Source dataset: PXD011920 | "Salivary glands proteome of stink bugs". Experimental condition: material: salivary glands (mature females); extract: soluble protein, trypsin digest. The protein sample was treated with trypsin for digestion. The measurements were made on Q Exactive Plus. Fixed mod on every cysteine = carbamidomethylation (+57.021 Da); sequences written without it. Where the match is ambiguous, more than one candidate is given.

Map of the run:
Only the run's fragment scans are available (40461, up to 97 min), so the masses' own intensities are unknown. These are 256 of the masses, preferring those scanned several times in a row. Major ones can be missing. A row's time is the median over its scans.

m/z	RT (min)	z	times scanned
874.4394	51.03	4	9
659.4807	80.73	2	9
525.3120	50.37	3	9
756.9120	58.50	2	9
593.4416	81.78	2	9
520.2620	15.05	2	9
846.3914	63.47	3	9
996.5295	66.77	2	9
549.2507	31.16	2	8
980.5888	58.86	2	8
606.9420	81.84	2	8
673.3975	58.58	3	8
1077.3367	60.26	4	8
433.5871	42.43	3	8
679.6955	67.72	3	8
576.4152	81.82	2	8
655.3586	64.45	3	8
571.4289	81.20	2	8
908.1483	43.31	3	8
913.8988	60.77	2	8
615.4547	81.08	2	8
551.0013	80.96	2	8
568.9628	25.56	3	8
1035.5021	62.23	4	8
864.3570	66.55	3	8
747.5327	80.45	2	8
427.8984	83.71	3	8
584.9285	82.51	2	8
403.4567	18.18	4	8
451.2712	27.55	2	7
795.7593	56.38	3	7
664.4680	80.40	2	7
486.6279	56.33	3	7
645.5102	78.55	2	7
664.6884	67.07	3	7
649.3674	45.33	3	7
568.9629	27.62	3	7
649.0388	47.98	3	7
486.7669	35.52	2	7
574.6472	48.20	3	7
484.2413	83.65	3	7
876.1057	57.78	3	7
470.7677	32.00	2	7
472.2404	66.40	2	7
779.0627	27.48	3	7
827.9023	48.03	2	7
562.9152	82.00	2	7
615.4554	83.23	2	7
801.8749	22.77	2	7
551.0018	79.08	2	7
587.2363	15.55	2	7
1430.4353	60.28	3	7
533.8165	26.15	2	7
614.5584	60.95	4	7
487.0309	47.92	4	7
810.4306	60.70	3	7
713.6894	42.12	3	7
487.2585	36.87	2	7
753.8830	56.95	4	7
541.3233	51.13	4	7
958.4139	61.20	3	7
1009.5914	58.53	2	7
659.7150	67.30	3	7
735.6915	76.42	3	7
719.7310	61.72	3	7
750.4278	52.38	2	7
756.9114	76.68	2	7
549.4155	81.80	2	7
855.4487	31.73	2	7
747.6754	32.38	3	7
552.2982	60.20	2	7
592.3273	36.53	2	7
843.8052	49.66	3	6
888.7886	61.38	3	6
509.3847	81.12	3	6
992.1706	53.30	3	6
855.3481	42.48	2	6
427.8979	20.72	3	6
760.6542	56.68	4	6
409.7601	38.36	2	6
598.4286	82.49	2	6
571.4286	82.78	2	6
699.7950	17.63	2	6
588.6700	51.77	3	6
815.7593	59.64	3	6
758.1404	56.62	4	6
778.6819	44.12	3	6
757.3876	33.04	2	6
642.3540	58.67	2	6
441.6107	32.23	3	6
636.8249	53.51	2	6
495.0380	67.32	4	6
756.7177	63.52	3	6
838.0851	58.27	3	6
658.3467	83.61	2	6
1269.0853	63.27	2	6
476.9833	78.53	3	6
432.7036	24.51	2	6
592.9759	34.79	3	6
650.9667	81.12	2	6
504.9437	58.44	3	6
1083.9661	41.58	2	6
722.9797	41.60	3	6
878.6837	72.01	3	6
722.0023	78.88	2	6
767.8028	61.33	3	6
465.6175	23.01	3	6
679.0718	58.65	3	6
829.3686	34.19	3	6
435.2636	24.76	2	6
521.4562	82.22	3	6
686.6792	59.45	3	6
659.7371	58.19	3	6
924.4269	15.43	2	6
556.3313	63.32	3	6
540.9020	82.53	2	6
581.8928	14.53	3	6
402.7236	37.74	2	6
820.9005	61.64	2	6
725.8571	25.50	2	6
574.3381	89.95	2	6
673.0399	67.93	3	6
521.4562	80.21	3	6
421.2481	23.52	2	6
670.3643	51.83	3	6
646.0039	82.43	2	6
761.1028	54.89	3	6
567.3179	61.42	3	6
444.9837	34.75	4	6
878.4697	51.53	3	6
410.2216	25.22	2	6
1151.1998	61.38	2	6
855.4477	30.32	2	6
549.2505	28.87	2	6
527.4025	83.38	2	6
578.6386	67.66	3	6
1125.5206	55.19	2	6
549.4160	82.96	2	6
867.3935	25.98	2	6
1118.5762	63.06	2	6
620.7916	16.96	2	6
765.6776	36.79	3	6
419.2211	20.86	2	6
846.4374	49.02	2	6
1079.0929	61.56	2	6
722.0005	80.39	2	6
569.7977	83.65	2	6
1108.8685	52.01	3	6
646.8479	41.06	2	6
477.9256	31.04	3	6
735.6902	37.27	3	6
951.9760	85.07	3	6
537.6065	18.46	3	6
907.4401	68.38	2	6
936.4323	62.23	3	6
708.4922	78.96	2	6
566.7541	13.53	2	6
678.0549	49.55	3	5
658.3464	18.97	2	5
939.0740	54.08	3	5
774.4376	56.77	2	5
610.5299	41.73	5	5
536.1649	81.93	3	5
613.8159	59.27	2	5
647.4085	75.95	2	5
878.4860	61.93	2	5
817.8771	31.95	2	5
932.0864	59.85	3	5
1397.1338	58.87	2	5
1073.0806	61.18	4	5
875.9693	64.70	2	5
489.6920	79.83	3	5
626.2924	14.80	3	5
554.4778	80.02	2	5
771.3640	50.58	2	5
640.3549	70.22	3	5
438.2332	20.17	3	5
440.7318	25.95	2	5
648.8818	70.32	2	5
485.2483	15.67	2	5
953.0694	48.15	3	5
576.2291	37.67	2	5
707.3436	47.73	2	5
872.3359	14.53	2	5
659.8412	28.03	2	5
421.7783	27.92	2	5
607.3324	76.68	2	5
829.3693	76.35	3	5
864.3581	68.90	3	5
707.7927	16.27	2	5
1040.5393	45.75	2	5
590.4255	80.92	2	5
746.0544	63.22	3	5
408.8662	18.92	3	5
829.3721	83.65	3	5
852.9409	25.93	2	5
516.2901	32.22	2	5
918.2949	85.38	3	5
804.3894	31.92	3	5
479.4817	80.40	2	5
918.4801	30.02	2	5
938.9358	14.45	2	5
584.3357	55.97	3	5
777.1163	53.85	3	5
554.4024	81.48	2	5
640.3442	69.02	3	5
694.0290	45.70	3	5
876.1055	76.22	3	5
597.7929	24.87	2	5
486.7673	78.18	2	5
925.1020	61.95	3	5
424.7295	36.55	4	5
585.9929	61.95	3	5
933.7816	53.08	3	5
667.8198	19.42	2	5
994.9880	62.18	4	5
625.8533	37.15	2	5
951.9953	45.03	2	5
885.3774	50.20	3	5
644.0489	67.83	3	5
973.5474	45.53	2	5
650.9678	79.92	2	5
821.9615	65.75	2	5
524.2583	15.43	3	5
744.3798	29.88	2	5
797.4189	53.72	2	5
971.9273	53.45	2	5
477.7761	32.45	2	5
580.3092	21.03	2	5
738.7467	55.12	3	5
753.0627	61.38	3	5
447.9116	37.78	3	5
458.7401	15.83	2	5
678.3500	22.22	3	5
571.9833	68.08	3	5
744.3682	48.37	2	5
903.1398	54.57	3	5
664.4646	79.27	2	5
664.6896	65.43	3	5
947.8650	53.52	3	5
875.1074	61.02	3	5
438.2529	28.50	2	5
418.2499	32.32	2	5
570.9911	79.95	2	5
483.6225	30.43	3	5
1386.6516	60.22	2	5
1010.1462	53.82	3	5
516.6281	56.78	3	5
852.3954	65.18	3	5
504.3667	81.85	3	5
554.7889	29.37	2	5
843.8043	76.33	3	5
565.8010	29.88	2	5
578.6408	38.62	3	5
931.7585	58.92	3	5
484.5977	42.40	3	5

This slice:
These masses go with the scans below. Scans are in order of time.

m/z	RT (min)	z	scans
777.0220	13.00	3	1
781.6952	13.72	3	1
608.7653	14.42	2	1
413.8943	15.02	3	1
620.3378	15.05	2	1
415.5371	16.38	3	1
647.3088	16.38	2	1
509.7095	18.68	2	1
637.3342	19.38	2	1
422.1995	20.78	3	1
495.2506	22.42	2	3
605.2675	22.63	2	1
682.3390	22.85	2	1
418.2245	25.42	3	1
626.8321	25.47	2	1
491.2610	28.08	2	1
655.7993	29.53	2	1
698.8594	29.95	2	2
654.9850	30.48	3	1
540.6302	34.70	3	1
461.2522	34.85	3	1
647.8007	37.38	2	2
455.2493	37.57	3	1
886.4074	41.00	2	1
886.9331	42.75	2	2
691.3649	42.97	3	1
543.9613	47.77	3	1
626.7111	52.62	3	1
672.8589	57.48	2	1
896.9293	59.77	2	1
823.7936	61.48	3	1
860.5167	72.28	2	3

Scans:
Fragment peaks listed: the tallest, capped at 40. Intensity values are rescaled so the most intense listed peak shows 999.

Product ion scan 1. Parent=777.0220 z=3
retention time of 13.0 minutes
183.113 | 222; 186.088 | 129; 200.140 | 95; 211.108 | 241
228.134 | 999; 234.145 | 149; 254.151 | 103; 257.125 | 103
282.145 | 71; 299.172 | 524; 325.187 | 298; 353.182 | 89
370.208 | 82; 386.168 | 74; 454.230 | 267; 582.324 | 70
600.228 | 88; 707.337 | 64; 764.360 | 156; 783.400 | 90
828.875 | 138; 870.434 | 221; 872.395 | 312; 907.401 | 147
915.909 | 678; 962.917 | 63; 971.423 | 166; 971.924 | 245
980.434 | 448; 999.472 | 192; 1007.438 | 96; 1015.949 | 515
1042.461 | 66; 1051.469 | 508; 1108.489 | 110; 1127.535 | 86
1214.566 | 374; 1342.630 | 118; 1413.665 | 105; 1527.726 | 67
Likeliest peptide: LNAAESSENAQSQESSNKGYSK
Conf.: 0.99
Runners-up: none found
Fragment ions:
234.145 y2
454.230 y4
582.324 y5
783.400 y7
870.434 y8
999.472 y9
1127.535 y10
1214.566 y11
1342.630 y12
1413.665 y13
707.337 y13^2
764.360 y14^2
828.875 y15^2
872.395 y16^2
915.909 y17^2
980.434 y18^2
1015.949 y19^2
1051.469 y20^2
1108.489 y21^2
228.134 b2
299.172 b3
370.208 b4
907.401 y17-NH3^2
971.423 y18-H2O^2
971.924 y18-NH3^2
1007.438 y19-NH3^2
1042.461 y20-H2O^2
211.108 b2-NH3
282.145 b3-NH3
353.182 b4-NH3
200.140 a2
186.088 internal NA
257.125 internal NAA
386.168 internal NAAE

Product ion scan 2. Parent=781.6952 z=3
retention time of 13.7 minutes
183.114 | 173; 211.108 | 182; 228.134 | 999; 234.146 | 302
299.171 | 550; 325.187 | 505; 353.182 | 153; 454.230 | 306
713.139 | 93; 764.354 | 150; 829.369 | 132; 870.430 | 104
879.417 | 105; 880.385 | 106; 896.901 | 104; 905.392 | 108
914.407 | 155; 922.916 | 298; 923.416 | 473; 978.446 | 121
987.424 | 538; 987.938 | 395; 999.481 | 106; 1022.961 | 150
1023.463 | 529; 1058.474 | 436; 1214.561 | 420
Relative to scan 1, the neutral mass is about 14.02 Da heavier. Recurring here: scan 1's b2, b3, y2, y4, y8, y9, y11 and y14^2. Moved by the same mass, divided by the ion's charge: scan 1's y17^2 to 922.916, y19^2 to 1022.961, y20^2 to 1058.474.
Likeliest peptide: LNAAESSE[Methyl]NAQSQESSNKGYSK
Conf.: 0.80
Runners-up: none found
Fragment ions:
234.146 y2
454.230 y4
870.430 y8
999.481 y9
1214.561 y11
764.354 y14^2
922.916 y17^2
1022.961 y19^2
1058.474 y20^2
228.134 b2
299.171 b3
914.407 y17-NH3^2
211.108 b2-NH3
353.182 b4-NH3
923.416 y17^2 isotope

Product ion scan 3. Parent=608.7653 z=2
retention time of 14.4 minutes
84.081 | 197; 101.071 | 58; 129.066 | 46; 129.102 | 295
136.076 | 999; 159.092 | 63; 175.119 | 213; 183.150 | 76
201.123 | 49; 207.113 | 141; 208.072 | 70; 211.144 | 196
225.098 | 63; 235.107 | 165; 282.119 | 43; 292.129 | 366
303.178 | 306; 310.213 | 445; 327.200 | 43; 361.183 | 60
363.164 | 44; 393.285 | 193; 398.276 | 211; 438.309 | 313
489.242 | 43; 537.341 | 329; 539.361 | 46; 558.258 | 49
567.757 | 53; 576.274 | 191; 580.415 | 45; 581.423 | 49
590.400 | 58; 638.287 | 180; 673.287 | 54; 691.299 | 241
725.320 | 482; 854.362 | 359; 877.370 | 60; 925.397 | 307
Likeliest peptide: not identified

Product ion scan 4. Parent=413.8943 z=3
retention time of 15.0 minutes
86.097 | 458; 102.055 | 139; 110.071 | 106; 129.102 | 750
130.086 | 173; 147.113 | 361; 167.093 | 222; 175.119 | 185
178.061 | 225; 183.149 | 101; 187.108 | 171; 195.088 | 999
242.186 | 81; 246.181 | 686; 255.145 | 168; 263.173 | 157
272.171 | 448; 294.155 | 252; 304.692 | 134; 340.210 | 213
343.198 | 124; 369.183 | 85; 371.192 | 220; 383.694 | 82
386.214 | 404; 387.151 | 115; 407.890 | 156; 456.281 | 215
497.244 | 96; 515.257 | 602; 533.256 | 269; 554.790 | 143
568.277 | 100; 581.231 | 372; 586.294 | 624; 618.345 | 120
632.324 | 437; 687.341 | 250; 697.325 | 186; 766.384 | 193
Likeliest peptide: LKDVPTAENPR
Conf.: 0.99
Runners-up: none found
Fragment ions:
175.119 y1
272.171 y2
386.214 y3
515.257 y4
586.294 y5
687.341 y6
242.186 b2
456.281 b4
255.145 y2-NH3
369.183 y3-NH3
497.244 y4-H2O
766.384 y7-H2O
383.694 y7-H2O^2
554.790 y10-H2O^2
407.890 precursor-H2O^3
343.198 internal KDV
86.097 immonium L/I
102.055 immonium E

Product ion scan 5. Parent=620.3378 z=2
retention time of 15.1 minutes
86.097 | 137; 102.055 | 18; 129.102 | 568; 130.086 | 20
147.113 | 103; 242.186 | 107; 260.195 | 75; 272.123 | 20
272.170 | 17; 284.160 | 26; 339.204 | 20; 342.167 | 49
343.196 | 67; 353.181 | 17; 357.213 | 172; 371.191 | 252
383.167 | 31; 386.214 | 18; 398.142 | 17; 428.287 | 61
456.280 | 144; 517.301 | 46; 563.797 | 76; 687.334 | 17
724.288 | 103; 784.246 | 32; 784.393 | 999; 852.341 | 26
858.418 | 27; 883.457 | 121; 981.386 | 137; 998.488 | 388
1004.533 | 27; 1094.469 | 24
The same neutral mass as scan 4, in a different charge state and at about the same time. The peaks in common include that scan's b2, b4, y2, y3 and y6.
Likeliest peptide: LKDVPTAENPR
Conf.: 0.99
Runners-up: none found
Fragment ions:
272.170 y2
386.214 y3
687.334 y6
784.393 y7
883.457 y8
998.488 y9
563.797 y10^2
242.186 b2
357.213 b3
456.280 b4
339.204 b3-H2O
428.287 a4
343.196 internal KDV
86.097 immonium L/I
102.055 immonium E

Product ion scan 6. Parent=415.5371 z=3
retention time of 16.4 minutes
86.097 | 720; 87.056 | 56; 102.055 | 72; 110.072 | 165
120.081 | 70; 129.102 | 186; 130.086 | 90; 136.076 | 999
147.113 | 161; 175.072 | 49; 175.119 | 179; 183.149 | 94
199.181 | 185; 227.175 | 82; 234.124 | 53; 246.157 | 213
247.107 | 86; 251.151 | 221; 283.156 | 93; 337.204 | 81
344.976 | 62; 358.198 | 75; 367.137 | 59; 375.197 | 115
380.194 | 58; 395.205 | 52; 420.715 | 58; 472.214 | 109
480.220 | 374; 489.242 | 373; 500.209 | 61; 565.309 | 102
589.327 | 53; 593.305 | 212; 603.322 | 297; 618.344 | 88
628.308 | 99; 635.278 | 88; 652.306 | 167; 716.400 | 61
Likeliest peptide: LHNDIYNEAR
Conf.: 0.99
Runners-up: none found
Fragment ions:
175.119 y1
246.157 y2
375.197 y3
489.242 y4
652.306 y5
251.151 b2
480.220 b4
593.305 b5
472.214 y4-NH3
635.278 y5-NH3
565.309 a5
367.137 internal HND
86.097 immonium L/I
87.056 immonium N
102.055 immonium E
110.072 immonium H
136.076 immonium Y

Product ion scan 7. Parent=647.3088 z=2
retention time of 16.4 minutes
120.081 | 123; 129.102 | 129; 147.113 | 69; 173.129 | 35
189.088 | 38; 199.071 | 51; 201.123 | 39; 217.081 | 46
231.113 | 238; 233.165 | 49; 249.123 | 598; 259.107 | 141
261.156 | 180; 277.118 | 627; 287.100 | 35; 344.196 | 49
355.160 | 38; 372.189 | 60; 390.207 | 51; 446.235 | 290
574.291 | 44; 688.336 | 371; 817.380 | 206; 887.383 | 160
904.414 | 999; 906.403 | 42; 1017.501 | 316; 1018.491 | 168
Likeliest peptide: EFISENQGQNK
Conf.: 0.99
Runners-up: none found
Fragment ions:
147.113 y1
261.156 y2
446.235 y4
574.291 y5
688.336 y6
817.380 y7
904.414 y8
1017.501 y9
277.118 b2
390.207 b3
129.102 y1-H2O
259.107 b2-H2O
372.189 b3-H2O
887.383 b8-H2O
249.123 a2
173.129 internal IS-CO
189.088 internal SE-CO
199.071 internal SE-H2O
201.123 internal IS
217.081 internal SE
120.081 immonium F

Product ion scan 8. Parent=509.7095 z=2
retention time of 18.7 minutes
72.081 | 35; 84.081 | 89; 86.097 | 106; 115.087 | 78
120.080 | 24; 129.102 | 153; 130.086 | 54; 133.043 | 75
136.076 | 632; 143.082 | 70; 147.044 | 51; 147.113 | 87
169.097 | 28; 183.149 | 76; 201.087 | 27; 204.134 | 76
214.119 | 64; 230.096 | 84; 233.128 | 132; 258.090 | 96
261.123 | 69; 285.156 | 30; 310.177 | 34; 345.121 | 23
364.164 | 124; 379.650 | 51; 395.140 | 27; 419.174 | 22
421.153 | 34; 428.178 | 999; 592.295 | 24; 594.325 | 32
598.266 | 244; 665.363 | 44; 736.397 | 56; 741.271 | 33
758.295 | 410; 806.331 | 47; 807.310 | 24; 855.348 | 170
Likeliest peptide: YPCSFCGK
Conf.: 0.99
Runners-up: none found
Fragment ions:
147.113 y1
204.134 y2
364.164 y3
598.266 y5
758.295 y6
379.650 y6^2
855.348 y7
428.178 y7^2
261.123 b2
421.153 b3
129.102 y1-H2O
130.086 y1-NH3
741.271 y6-NH3
419.174 y7-H2O^2
233.128 a2
230.096 internal PC-CO
258.090 internal PC
345.121 internal PCS
395.140 internal CSF
84.081 immonium K-NH3
120.080 immonium F
133.043 immonium C(cam)
136.076 immonium Y

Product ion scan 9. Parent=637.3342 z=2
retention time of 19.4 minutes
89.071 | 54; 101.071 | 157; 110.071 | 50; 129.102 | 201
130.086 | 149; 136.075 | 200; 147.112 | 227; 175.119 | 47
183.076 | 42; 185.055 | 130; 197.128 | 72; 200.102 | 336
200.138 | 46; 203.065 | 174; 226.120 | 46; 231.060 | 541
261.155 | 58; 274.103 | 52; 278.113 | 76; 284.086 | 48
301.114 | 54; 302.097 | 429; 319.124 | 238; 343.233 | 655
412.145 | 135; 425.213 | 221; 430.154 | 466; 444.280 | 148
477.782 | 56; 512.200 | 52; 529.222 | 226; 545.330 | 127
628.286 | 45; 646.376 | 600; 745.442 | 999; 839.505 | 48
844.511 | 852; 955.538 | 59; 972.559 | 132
Likeliest peptide: DDAQVVTTTPVK
Conf.: 0.99
Runners-up: none found
Fragment ions:
147.112 y1
343.233 y3
444.280 y4
545.330 y5
646.376 y6
745.442 y7
844.511 y8
231.060 b2
302.097 b3
430.154 b4
529.222 b5
628.286 b6
129.102 y1-H2O
130.086 y1-NH3
955.538 y9-NH3
477.782 y9-H2O^2
284.086 b3-H2O
412.145 b4-H2O
512.200 b5-NH3
203.065 a2
274.103 a3
197.128 internal PV
200.102 internal AQ
101.071 immonium Q

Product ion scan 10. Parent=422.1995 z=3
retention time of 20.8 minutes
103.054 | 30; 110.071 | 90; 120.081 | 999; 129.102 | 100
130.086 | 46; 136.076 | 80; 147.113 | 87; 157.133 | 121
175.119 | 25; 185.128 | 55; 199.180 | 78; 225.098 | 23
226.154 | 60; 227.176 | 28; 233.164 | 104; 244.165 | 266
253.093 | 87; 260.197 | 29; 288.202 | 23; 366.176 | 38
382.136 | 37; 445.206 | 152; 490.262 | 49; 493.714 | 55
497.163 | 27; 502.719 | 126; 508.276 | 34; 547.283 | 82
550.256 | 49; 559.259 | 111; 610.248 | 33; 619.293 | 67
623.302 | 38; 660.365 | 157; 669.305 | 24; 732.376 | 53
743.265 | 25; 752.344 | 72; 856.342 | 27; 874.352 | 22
Likeliest peptide: no confident match

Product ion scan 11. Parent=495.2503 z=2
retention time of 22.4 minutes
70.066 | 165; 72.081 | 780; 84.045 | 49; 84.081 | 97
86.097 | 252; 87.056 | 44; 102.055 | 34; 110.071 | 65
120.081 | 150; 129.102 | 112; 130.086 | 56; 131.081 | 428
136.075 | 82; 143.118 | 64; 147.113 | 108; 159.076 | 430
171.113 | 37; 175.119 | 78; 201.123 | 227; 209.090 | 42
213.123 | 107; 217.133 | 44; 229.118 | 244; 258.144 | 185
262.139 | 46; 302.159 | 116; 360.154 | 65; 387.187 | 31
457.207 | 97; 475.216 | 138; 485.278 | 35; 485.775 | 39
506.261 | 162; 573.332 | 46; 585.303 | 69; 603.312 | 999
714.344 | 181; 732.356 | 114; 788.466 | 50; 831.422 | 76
Likeliest peptide: SAVEPPFDK
Conf.: 0.99
Runners-up: none found
Fragment ions:
147.113 y1
262.139 y2
506.261 y4
603.312 y5
302.159 y5^2
732.356 y6
831.422 y7
159.076 b2
258.144 b3
387.187 b4
129.102 y1-H2O
130.086 y1-NH3
585.303 y5-H2O
714.344 y6-H2O
131.081 a2
143.118 internal AV-CO
171.113 internal AV
201.123 internal VE-CO
229.118 internal VE
360.154 internal PFD
457.207 internal PPFD
70.066 immonium P
72.081 immonium V
84.045 immonium E-H2O
84.081 immonium K-NH3
102.055 immonium E
120.081 immonium F

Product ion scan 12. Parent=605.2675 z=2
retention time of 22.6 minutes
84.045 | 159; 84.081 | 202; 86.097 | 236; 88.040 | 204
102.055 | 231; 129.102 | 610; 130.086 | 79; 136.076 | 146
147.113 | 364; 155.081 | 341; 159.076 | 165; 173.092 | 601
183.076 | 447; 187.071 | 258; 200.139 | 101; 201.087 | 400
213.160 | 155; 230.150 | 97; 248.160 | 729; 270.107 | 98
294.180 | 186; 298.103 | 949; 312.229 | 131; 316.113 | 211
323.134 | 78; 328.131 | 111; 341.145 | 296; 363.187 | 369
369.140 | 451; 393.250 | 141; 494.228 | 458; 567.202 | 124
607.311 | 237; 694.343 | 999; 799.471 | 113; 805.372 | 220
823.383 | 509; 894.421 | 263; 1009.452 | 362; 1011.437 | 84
Likeliest peptide: unidentified

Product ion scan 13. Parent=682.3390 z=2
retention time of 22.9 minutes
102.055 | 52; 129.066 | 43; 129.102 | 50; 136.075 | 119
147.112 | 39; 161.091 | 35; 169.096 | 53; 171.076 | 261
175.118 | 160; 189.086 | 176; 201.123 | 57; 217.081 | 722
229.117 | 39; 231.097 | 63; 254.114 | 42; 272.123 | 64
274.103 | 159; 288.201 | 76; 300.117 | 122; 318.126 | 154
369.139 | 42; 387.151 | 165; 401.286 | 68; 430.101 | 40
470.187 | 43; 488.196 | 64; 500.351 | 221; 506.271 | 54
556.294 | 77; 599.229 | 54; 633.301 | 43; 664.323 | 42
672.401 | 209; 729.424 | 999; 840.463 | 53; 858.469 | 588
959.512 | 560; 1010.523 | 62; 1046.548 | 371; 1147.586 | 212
Likeliest peptide: TDTSTEGGDVILR
Conf.: 0.99
Runners-up: none found
Fragment ions:
175.118 y1
288.201 y2
401.286 y3
500.351 y4
672.401 y6
729.424 y7
858.469 y8
959.512 y9
1046.548 y10
1147.586 y11
217.081 b2
318.126 b3
840.463 y8-H2O
300.117 b3-H2O
387.151 b4-H2O
488.196 b5-H2O
189.086 a2
231.097 internal TE
272.123 internal GDV
102.055 immonium E

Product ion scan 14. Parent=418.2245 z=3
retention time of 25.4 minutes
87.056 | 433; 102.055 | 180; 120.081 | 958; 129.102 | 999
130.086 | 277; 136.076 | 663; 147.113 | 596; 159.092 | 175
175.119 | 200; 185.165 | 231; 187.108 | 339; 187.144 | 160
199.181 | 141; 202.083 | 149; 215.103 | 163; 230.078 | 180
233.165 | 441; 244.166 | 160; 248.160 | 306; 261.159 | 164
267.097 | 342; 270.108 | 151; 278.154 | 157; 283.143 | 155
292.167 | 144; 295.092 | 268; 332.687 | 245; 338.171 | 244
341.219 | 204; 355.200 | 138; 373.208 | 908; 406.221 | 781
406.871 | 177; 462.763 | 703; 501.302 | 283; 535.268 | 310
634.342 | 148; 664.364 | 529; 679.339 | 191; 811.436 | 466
Likeliest peptide: NDVLFYKPEK
Conf.: 0.99
Runners-up: none found
Fragment ions:
147.113 y1
373.208 y3
187.108 y3^2
501.302 y4
664.364 y5
332.687 y5^2
811.436 y6
406.221 y6^2
462.763 y7^2
230.078 b2
129.102 y1-H2O
130.086 y1-NH3
355.200 y3-H2O
87.056 a1
202.083 a2
215.103 internal DV
233.165 internal LF-CO
261.159 internal LF
292.167 internal YK
102.055 immonium E
120.081 immonium F
136.076 immonium Y

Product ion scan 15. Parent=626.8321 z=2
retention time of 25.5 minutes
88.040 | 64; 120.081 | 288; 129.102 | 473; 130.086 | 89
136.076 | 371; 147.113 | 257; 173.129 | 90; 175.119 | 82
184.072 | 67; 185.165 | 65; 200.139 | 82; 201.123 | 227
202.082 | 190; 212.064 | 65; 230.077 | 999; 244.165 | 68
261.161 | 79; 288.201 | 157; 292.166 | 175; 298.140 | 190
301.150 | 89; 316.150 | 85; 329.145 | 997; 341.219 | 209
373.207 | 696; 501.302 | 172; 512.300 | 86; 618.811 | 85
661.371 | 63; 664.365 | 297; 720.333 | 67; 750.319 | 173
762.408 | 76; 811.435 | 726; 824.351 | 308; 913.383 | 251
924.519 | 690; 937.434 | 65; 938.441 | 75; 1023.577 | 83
The same neutral mass as scan 14, at another charge and at about the same time. Shared peaks include scan 14's b2, y1, y3, y4, y5 and y6.
Likeliest peptide: NDVLFYKPEK
Conf.: 0.99
Runners-up: none found
Fragment ions:
147.113 y1
373.207 y3
501.302 y4
664.365 y5
811.435 y6
924.519 y7
1023.577 y8
512.300 y8^2
230.077 b2
329.145 b3
129.102 y1-H2O
130.086 y1-NH3
212.064 b2-H2O
202.082 a2
301.150 a3
261.161 internal LF
292.166 internal YK
88.040 immonium D
120.081 immonium F
136.076 immonium Y

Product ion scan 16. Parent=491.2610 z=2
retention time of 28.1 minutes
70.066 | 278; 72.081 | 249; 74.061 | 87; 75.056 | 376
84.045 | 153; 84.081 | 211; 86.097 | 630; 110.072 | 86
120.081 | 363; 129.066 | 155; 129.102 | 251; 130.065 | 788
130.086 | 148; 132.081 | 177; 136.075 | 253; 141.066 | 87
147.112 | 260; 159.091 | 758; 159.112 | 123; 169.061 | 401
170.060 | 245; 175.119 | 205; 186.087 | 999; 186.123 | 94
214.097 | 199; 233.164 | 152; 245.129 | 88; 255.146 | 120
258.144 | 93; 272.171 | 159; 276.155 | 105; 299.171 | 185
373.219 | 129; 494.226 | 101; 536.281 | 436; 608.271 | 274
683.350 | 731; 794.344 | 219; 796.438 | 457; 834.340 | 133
Likeliest peptide: GQLFYTPR
Conf.: 0.99
Runners-up: none found
Fragment ions:
175.119 y1
272.171 y2
373.219 y3
536.281 y4
683.350 y5
796.438 y6
186.087 b2
299.171 b3
255.146 y2-NH3
169.061 b2-NH3
70.066 immonium P
74.061 immonium T
84.045 immonium Q-NH3
86.097 immonium L/I
120.081 immonium F
136.075 immonium Y

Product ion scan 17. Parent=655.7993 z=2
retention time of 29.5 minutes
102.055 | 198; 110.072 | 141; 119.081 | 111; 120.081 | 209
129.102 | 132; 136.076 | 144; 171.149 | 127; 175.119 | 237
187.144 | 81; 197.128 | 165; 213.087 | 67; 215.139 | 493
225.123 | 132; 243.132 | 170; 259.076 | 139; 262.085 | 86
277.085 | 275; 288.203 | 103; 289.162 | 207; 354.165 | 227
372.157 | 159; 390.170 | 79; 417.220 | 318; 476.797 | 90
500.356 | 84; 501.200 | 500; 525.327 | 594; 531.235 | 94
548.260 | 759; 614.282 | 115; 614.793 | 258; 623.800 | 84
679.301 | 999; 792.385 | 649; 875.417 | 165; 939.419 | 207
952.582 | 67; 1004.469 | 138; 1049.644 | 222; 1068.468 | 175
Likeliest peptide: ELEM[Oxidation]LMMQNR
Conf.: 0.99
Runners-up: none found
Fragment ions:
175.119 y1
289.162 y2
417.220 y3
548.260 y4
679.301 y5
792.385 y6
939.419 y7
1068.468 y8
243.132 b2
531.235 y4-NH3
875.417 y7-CH4SO
1004.469 y8-CH4SO
225.123 b2-H2O
354.165 b3-H2O
501.200 b4-H2O
614.282 b5-H2O
102.055 a1
215.139 a2
623.800 precursor-CH4SO^2
259.076 internal EM[Oxidation]-H2O
277.085 internal EM[Oxidation]
372.157 internal LEM[Oxidation]-H2O
390.170 internal LEM[Oxidation]

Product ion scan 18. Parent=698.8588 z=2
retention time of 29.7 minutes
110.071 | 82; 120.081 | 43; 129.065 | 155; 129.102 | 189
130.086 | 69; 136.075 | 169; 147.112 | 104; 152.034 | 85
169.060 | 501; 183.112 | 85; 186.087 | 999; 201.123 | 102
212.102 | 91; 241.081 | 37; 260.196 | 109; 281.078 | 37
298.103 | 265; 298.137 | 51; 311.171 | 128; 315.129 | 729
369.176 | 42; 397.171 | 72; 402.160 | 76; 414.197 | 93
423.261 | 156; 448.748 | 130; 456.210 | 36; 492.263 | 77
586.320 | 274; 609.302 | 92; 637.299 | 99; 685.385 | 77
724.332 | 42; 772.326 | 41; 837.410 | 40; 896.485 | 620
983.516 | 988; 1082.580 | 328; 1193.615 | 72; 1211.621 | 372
Likeliest peptide: GQEVSPNVYYLK
Conf.: 0.99
Runners-up: none found
Fragment ions:
147.112 y1
260.196 y2
423.261 y3
586.320 y4
685.385 y5
896.485 y7
448.748 y7^2
983.516 y8
492.263 y8^2
1082.580 y9
1211.621 y10
186.087 b2
315.129 b3
414.197 b4
129.102 y1-H2O
130.086 y1-NH3
1193.615 y10-H2O
169.060 b2-NH3
298.103 b3-NH3
397.171 b4-NH3
212.102 internal PN
311.171 internal PNV
637.299 internal PNVYY
136.075 immonium Y

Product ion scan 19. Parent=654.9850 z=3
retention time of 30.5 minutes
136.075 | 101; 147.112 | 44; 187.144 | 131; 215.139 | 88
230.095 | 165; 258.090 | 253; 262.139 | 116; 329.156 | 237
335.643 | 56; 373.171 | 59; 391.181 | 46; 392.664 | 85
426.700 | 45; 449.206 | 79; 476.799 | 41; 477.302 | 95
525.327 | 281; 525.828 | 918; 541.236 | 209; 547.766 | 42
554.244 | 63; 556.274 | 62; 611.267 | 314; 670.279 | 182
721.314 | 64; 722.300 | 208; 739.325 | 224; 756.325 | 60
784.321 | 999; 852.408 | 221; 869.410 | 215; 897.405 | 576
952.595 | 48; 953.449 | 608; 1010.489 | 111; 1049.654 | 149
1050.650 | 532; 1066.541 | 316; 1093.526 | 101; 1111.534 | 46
Likeliest peptide: RGDPDENIITIQGYEDK
Conf.: 0.99
Runners-up: none found
Fragment ions:
147.112 y1
262.139 y2
391.181 y3
554.244 y4
611.267 y5
739.325 y6
852.408 y7
953.449 y8
1066.541 y9
329.156 b3
541.236 b5
670.279 b6
335.643 b6^2
784.321 b7
392.664 b7^2
897.405 b8
449.206 b8^2
1010.489 b9
1111.534 b10
556.274 b10^2
373.171 y3-H2O
721.314 y6-H2O
722.300 y6-NH3
1093.526 b10-H2O
756.325 a7
869.410 a8
187.144 internal IT-CO
215.139 internal IT
136.075 immonium Y

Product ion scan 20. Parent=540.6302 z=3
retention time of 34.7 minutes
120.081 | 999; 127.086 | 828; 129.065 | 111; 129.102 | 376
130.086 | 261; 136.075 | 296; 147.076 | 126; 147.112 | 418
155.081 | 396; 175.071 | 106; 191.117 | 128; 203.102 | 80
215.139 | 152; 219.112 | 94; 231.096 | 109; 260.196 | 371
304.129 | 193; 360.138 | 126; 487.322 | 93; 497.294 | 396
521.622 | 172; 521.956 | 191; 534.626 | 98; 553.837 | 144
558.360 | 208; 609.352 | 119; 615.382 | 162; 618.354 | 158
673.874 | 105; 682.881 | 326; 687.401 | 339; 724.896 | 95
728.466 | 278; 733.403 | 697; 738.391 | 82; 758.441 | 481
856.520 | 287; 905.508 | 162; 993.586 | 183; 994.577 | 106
Likeliest peptide: GPTEEIHQINQLLK
Conf.: 0.99
Runners-up: none found
Fragment ions:
147.112 y1
260.196 y2
615.382 y5
728.466 y6
856.520 y7
993.586 y8
497.294 y8^2
553.837 y9^2
618.354 y10^2
682.881 y11^2
733.403 y12^2
521.622 y13^3
155.081 b2
129.102 y1-H2O
130.086 y1-NH3
609.352 y10-H2O^2
673.874 y11-H2O^2
724.896 y12-NH3^2
127.086 a2
534.626 precursor-H2O^3
203.102 internal TE-CO
231.096 internal TE
360.138 internal TEE
521.956 y13^3 isotope

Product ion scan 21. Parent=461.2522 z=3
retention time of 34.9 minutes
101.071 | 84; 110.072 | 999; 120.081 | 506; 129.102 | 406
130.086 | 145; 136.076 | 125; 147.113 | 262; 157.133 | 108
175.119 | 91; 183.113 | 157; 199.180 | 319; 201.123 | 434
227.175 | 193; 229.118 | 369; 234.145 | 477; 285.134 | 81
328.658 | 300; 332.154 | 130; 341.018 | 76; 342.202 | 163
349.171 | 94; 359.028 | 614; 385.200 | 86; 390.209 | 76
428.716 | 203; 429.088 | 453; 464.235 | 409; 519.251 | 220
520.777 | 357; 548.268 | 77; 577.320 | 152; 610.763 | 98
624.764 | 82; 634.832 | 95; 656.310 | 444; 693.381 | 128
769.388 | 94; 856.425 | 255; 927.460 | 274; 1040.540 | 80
Likeliest peptide: LDILASIHENTR
Conf.: 0.99
Runners-up: none found
Fragment ions:
175.119 y1
390.209 y3
519.251 y4
656.310 y5
328.658 y5^2
769.388 y6
385.200 y6^2
856.425 y7
428.716 y7^2
927.460 y8
464.235 y8^2
1040.540 y9
520.777 y9^2
577.320 y10^2
634.832 y11^2
229.118 b2
342.202 b3
201.123 a2
199.180 internal IL-CO
227.175 internal IL
110.072 immonium H

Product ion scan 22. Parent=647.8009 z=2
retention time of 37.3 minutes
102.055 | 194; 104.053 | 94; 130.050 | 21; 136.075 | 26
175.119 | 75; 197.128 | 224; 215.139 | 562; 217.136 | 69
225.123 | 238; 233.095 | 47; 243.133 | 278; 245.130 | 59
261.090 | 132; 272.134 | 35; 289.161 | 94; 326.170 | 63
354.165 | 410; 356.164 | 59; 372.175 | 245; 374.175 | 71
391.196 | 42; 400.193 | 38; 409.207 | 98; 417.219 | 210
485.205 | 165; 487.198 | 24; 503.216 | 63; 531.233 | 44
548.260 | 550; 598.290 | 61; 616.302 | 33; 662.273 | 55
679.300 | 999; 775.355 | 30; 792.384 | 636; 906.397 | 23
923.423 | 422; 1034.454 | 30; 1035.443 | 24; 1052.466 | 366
Compared with scan 17, this peptide measures about 16.00 Da lighter. The peaks in common include that scan's b2, y1, y2, y3, y4, y5 and y6. Moved by the same mass: scan 17's y7 to 923.423, y8 to 1052.466.
Likeliest peptide: ELEMLMMQNR
Conf.: 0.99
Runners-up: none found
Fragment ions:
175.119 y1
289.161 y2
417.219 y3
548.260 y4
679.300 y5
792.384 y6
923.423 y7
1052.466 y8
243.133 b2
372.175 b3
503.216 b4
616.302 b5
272.134 y2-NH3
400.193 y3-NH3
531.233 y4-NH3
662.273 y5-NH3
775.355 y6-NH3
906.397 y7-NH3
1034.454 y8-H2O
1035.443 y8-NH3
225.123 b2-H2O
354.165 b3-H2O
485.205 b4-H2O
598.290 b5-H2O
102.055 a1
215.139 a2
217.136 internal ML-CO
233.095 internal EM-CO
245.130 internal ML
261.090 internal EM
356.164 internal LEM-H2O
374.175 internal LEM
104.053 immonium M

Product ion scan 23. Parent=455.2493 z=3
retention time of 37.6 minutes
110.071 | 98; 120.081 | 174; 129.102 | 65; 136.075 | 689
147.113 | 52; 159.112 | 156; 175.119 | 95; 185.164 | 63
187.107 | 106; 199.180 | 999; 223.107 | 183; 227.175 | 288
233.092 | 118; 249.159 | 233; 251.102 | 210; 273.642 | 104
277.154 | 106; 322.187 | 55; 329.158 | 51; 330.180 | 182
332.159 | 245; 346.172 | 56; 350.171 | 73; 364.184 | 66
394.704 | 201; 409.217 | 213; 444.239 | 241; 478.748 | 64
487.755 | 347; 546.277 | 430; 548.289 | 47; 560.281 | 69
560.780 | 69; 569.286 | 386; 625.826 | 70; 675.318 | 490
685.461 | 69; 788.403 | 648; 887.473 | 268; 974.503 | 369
Likeliest peptide: ILYSVLEHSFR
Conf.: 0.99
Runners-up: none found
Fragment ions:
175.119 y1
322.187 y2
409.217 y3
546.277 y4
273.642 y4^2
675.318 y5
788.403 y6
394.704 y6^2
887.473 y7
444.239 y7^2
974.503 y8
487.755 y8^2
569.286 y9^2
625.826 y10^2
227.175 b2
329.158 y5-H2O^2
478.748 y8-H2O^2
560.281 y9-H2O^2
199.180 a2
159.112 internal SV-CO
187.107 internal SV
223.107 internal YS-CO
233.092 internal YS-H2O
249.159 internal LY-CO
251.102 internal YS
277.154 internal LY
332.159 internal YSV-H2O
350.171 internal YSV
364.184 internal LYS
110.071 immonium H
120.081 immonium F
136.075 immonium Y
560.780 y9-H2O^2 isotope

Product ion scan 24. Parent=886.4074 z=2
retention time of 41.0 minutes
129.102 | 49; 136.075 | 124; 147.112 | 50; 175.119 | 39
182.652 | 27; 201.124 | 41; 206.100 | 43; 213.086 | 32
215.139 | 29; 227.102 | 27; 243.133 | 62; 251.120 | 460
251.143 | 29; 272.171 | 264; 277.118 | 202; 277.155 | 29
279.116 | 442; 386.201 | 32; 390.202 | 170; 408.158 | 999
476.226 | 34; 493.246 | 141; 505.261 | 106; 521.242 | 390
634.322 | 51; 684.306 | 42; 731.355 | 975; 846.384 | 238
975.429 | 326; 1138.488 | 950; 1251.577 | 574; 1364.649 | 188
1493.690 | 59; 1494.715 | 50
Likeliest peptide: none found

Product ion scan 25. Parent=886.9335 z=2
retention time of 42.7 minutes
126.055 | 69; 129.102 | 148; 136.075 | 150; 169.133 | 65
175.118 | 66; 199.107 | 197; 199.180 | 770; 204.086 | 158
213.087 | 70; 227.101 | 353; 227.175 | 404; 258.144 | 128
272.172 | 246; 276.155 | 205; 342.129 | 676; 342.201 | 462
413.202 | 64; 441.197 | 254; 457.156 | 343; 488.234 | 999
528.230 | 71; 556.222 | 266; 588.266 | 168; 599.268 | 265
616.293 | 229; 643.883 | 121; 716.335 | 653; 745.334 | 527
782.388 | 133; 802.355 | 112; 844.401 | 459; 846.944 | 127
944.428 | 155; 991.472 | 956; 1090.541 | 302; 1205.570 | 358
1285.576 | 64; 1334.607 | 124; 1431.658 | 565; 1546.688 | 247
Likeliest peptide: LLDPEDVFVEQPDEK
Conf.: 0.99
Runners-up: none found
Fragment ions:
276.155 y2
488.234 y4
616.293 y5
745.334 y6
844.401 y7
991.472 y8
1090.541 y9
1205.570 y10
1334.607 y11
1431.658 y12
716.335 y12^2
1546.688 y13
227.175 b2
342.201 b3
782.388 b7
129.102 y1-H2O
258.144 y2-H2O
599.268 y5-NH3
199.180 a2
199.107 internal PE-CO
213.087 internal DP
227.101 internal PE
342.129 internal DPE
441.197 internal PEDV
457.156 internal DPED
588.266 internal PEDVF

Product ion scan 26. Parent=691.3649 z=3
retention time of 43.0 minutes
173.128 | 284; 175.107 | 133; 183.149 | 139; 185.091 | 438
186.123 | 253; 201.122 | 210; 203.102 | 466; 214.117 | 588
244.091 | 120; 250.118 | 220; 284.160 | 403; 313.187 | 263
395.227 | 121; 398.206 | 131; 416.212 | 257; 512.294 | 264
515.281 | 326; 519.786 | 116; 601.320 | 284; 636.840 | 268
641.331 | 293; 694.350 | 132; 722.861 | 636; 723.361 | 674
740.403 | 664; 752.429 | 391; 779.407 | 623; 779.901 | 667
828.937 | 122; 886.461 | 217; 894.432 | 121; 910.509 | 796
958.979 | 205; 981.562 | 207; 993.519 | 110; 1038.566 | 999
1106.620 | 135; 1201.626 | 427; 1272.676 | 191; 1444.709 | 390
Likeliest peptide: TTVNVIGDAYGAGIVEHLSR
Conf.: 0.99
Runners-up: none found
Fragment ions:
512.294 y4
641.331 y5
740.403 y6
910.509 y8
1038.566 y10
519.786 y10^2
1201.626 y11
601.320 y11^2
1272.676 y12
636.840 y12^2
694.350 y13^2
1444.709 y14
722.861 y14^2
779.407 y15^2
828.937 y16^2
203.102 b2
416.212 b4
515.281 b5
185.091 b2-H2O
284.160 b3-H2O
398.206 b4-H2O
175.107 a2
173.128 internal TV-CO
186.123 internal VN-CO
201.122 internal TV
214.117 internal VN
244.091 internal GDA
313.187 internal VNV
723.361 y14^2 isotope

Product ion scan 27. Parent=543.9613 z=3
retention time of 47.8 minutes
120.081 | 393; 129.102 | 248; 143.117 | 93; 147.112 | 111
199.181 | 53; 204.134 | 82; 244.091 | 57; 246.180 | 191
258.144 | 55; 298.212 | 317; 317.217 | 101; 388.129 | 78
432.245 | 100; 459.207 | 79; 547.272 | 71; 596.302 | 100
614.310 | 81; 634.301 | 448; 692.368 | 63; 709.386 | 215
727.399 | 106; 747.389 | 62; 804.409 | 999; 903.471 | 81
Likeliest peptide: VGTLDQLVGLSDDLGK
Conf.: 0.99
Runners-up: none found
Fragment ions:
147.112 y1
204.134 y2
317.217 y3
432.245 y4
547.272 y5
634.301 y6
747.389 y7
804.409 y8
903.471 y9
258.144 b3
614.310 b6
727.399 b7
596.302 b6-H2O
709.386 b7-H2O
129.102 a2
244.091 internal DQ

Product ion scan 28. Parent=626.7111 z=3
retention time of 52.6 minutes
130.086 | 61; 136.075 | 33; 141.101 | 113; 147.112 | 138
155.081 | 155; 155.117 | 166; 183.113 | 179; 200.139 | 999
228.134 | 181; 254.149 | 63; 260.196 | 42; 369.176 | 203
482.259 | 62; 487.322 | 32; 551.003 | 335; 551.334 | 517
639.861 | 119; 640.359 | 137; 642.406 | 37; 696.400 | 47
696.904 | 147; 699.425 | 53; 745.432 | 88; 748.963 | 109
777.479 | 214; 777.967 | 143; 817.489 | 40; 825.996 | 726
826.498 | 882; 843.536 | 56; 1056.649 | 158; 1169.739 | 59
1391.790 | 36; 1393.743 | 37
Likeliest peptide: NIPGVDLINVSRLNLLK
Conf.: 0.99
Runners-up: none found
Fragment ions:
147.112 y1
260.196 y2
487.322 y4
843.536 y7
1056.649 y9
1169.739 y10
699.425 y12^2
748.963 y13^2
777.479 y14^2
825.996 y15^2
551.003 y15^3
228.134 b2
639.861 b12^2
1391.790 b13
696.400 b13^2
130.086 y1-NH3
817.489 y15-NH3^2
200.139 a2
155.081 internal PG
254.149 internal PGV
369.176 internal PGVD
482.259 internal PGVDL
551.334 y15^3 isotope
640.359 b12^2 isotope
826.498 y15^2 isotope

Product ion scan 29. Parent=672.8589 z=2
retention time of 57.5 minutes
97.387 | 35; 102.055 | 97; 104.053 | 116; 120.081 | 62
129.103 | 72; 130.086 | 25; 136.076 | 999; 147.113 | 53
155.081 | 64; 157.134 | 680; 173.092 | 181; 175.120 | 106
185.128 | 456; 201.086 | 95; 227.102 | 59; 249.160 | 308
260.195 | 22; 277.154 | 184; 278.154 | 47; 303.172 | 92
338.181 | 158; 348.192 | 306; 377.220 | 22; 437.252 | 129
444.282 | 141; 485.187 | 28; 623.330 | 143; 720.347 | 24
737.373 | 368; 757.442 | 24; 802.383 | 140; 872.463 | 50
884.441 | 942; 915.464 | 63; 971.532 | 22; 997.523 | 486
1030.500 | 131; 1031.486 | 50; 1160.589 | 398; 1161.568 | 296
Likeliest peptide: ALYLFNWVYR
Conf.: 0.99
Runners-up: none found
Fragment ions:
175.120 y1
338.181 y2
437.252 y3
623.330 y4
737.373 y5
884.441 y6
997.523 y7
1160.589 y8
185.128 b2
348.192 b3
720.347 y5-NH3
157.134 a2
249.160 internal LY-CO
277.154 internal LY
120.081 immonium F
136.076 immonium Y

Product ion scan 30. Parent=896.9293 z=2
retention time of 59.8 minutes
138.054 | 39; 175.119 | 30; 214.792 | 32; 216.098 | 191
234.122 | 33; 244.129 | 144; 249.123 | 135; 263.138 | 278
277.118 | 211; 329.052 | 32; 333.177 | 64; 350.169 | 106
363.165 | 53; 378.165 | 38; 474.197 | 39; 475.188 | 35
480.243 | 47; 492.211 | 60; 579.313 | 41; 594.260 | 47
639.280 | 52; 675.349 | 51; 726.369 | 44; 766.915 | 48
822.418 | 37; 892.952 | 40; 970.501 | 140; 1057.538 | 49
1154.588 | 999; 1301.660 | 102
Likeliest peptide: FETNFPSPFFVFGEK
Conf.: 0.99
Runners-up: none found
Fragment ions:
333.177 y3
480.243 y4
579.313 y5
726.369 y6
970.501 y8
1057.538 y9
1154.588 y10
1301.660 y11
277.118 b2
378.165 b3
492.211 b4
639.280 b5
474.197 b4-H2O
475.188 b4-NH3
249.123 a2
350.169 a3
216.098 internal TN
363.165 internal TNF
675.349 internal PSPFFV

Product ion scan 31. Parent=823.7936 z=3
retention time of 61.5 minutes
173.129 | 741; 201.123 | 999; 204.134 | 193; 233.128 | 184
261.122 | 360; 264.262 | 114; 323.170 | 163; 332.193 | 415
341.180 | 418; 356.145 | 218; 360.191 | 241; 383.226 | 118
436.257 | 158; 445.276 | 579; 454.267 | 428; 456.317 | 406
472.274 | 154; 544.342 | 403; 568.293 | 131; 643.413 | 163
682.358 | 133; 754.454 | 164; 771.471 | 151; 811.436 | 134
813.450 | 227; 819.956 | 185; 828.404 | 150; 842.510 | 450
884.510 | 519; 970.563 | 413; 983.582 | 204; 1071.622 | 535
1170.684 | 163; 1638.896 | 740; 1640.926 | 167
Likeliest peptide: TVISAPYVPEELVTQAQVVLQGK
Conf.: 0.99
Runners-up: none found
Fragment ions:
204.134 y2
332.193 y3
445.276 y4
544.342 y5
643.413 y6
771.471 y7
842.510 y8
970.563 y9
1071.622 y10
1170.684 y11
1638.896 y15
819.956 y15^2
201.123 b2
472.274 b5
811.436 y15-NH3^2
383.226 b4-H2O
454.267 b5-H2O
813.450 b8-H2O
173.129 a2
233.128 internal PY-CO
261.122 internal PY
356.145 internal PEE
360.191 internal PYV
568.293 internal PEELV

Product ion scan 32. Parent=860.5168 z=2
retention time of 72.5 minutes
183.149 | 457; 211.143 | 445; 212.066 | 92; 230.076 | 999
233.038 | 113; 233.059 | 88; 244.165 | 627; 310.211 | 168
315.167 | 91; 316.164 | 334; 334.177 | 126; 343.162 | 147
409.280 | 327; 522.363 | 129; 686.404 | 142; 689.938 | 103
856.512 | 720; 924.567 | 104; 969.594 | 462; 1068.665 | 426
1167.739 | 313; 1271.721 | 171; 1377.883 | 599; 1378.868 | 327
Likeliest peptide: DNLPIVVIGLTLLDPK
Conf.: 0.99
Runners-up: none found
Fragment ions:
244.165 y2
686.404 y6
856.512 y8
969.594 y9
1068.665 y10
1167.739 y11
1377.883 y13
230.076 b2
343.162 b3
212.066 b2-H2O
315.167 a3
183.149 internal LP-CO
211.143 internal LP
310.211 internal PIV
409.280 internal PIVV
522.363 internal PIVVI

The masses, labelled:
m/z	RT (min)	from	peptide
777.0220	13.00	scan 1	LNAAESSENAQSQESSNKGYSK
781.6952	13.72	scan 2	LNAAESSE[Methyl]NAQSQESSNKGYSK (uncertain)
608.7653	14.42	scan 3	no label
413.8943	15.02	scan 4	LKDVPTAENPR
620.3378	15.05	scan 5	LKDVPTAENPR
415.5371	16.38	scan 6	LHNDIYNEAR
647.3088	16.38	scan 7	EFISENQGQNK
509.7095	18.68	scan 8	YPCSFCGK
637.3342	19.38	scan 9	DDAQVVTTTPVK
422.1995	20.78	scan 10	no label
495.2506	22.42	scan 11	SAVEPPFDK
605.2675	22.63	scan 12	no label
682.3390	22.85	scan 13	TDTSTEGGDVILR
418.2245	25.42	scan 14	NDVLFYKPEK
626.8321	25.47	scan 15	NDVLFYKPEK
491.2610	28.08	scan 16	GQLFYTPR
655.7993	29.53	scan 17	ELEM[Oxidation]LMMQNR
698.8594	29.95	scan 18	GQEVSPNVYYLK
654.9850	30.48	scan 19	RGDPDENIITIQGYEDK
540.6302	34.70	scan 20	GPTEEIHQINQLLK
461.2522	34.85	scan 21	LDILASIHENTR
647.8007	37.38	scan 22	ELEMLMMQNR
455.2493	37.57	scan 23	ILYSVLEHSFR
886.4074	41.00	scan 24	no label
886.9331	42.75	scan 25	LLDPEDVFVEQPDEK
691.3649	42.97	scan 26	TTVNVIGDAYGAGIVEHLSR
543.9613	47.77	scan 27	VGTLDQLVGLSDDLGK
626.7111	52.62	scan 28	NIPGVDLINVSRLNLLK
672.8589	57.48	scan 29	ALYLFNWVYR
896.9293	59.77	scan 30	FETNFPSPFFVFGEK
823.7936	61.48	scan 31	TVISAPYVPEELVTQAQVVLQGK
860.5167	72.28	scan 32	DNLPIVVIGLTLLDPK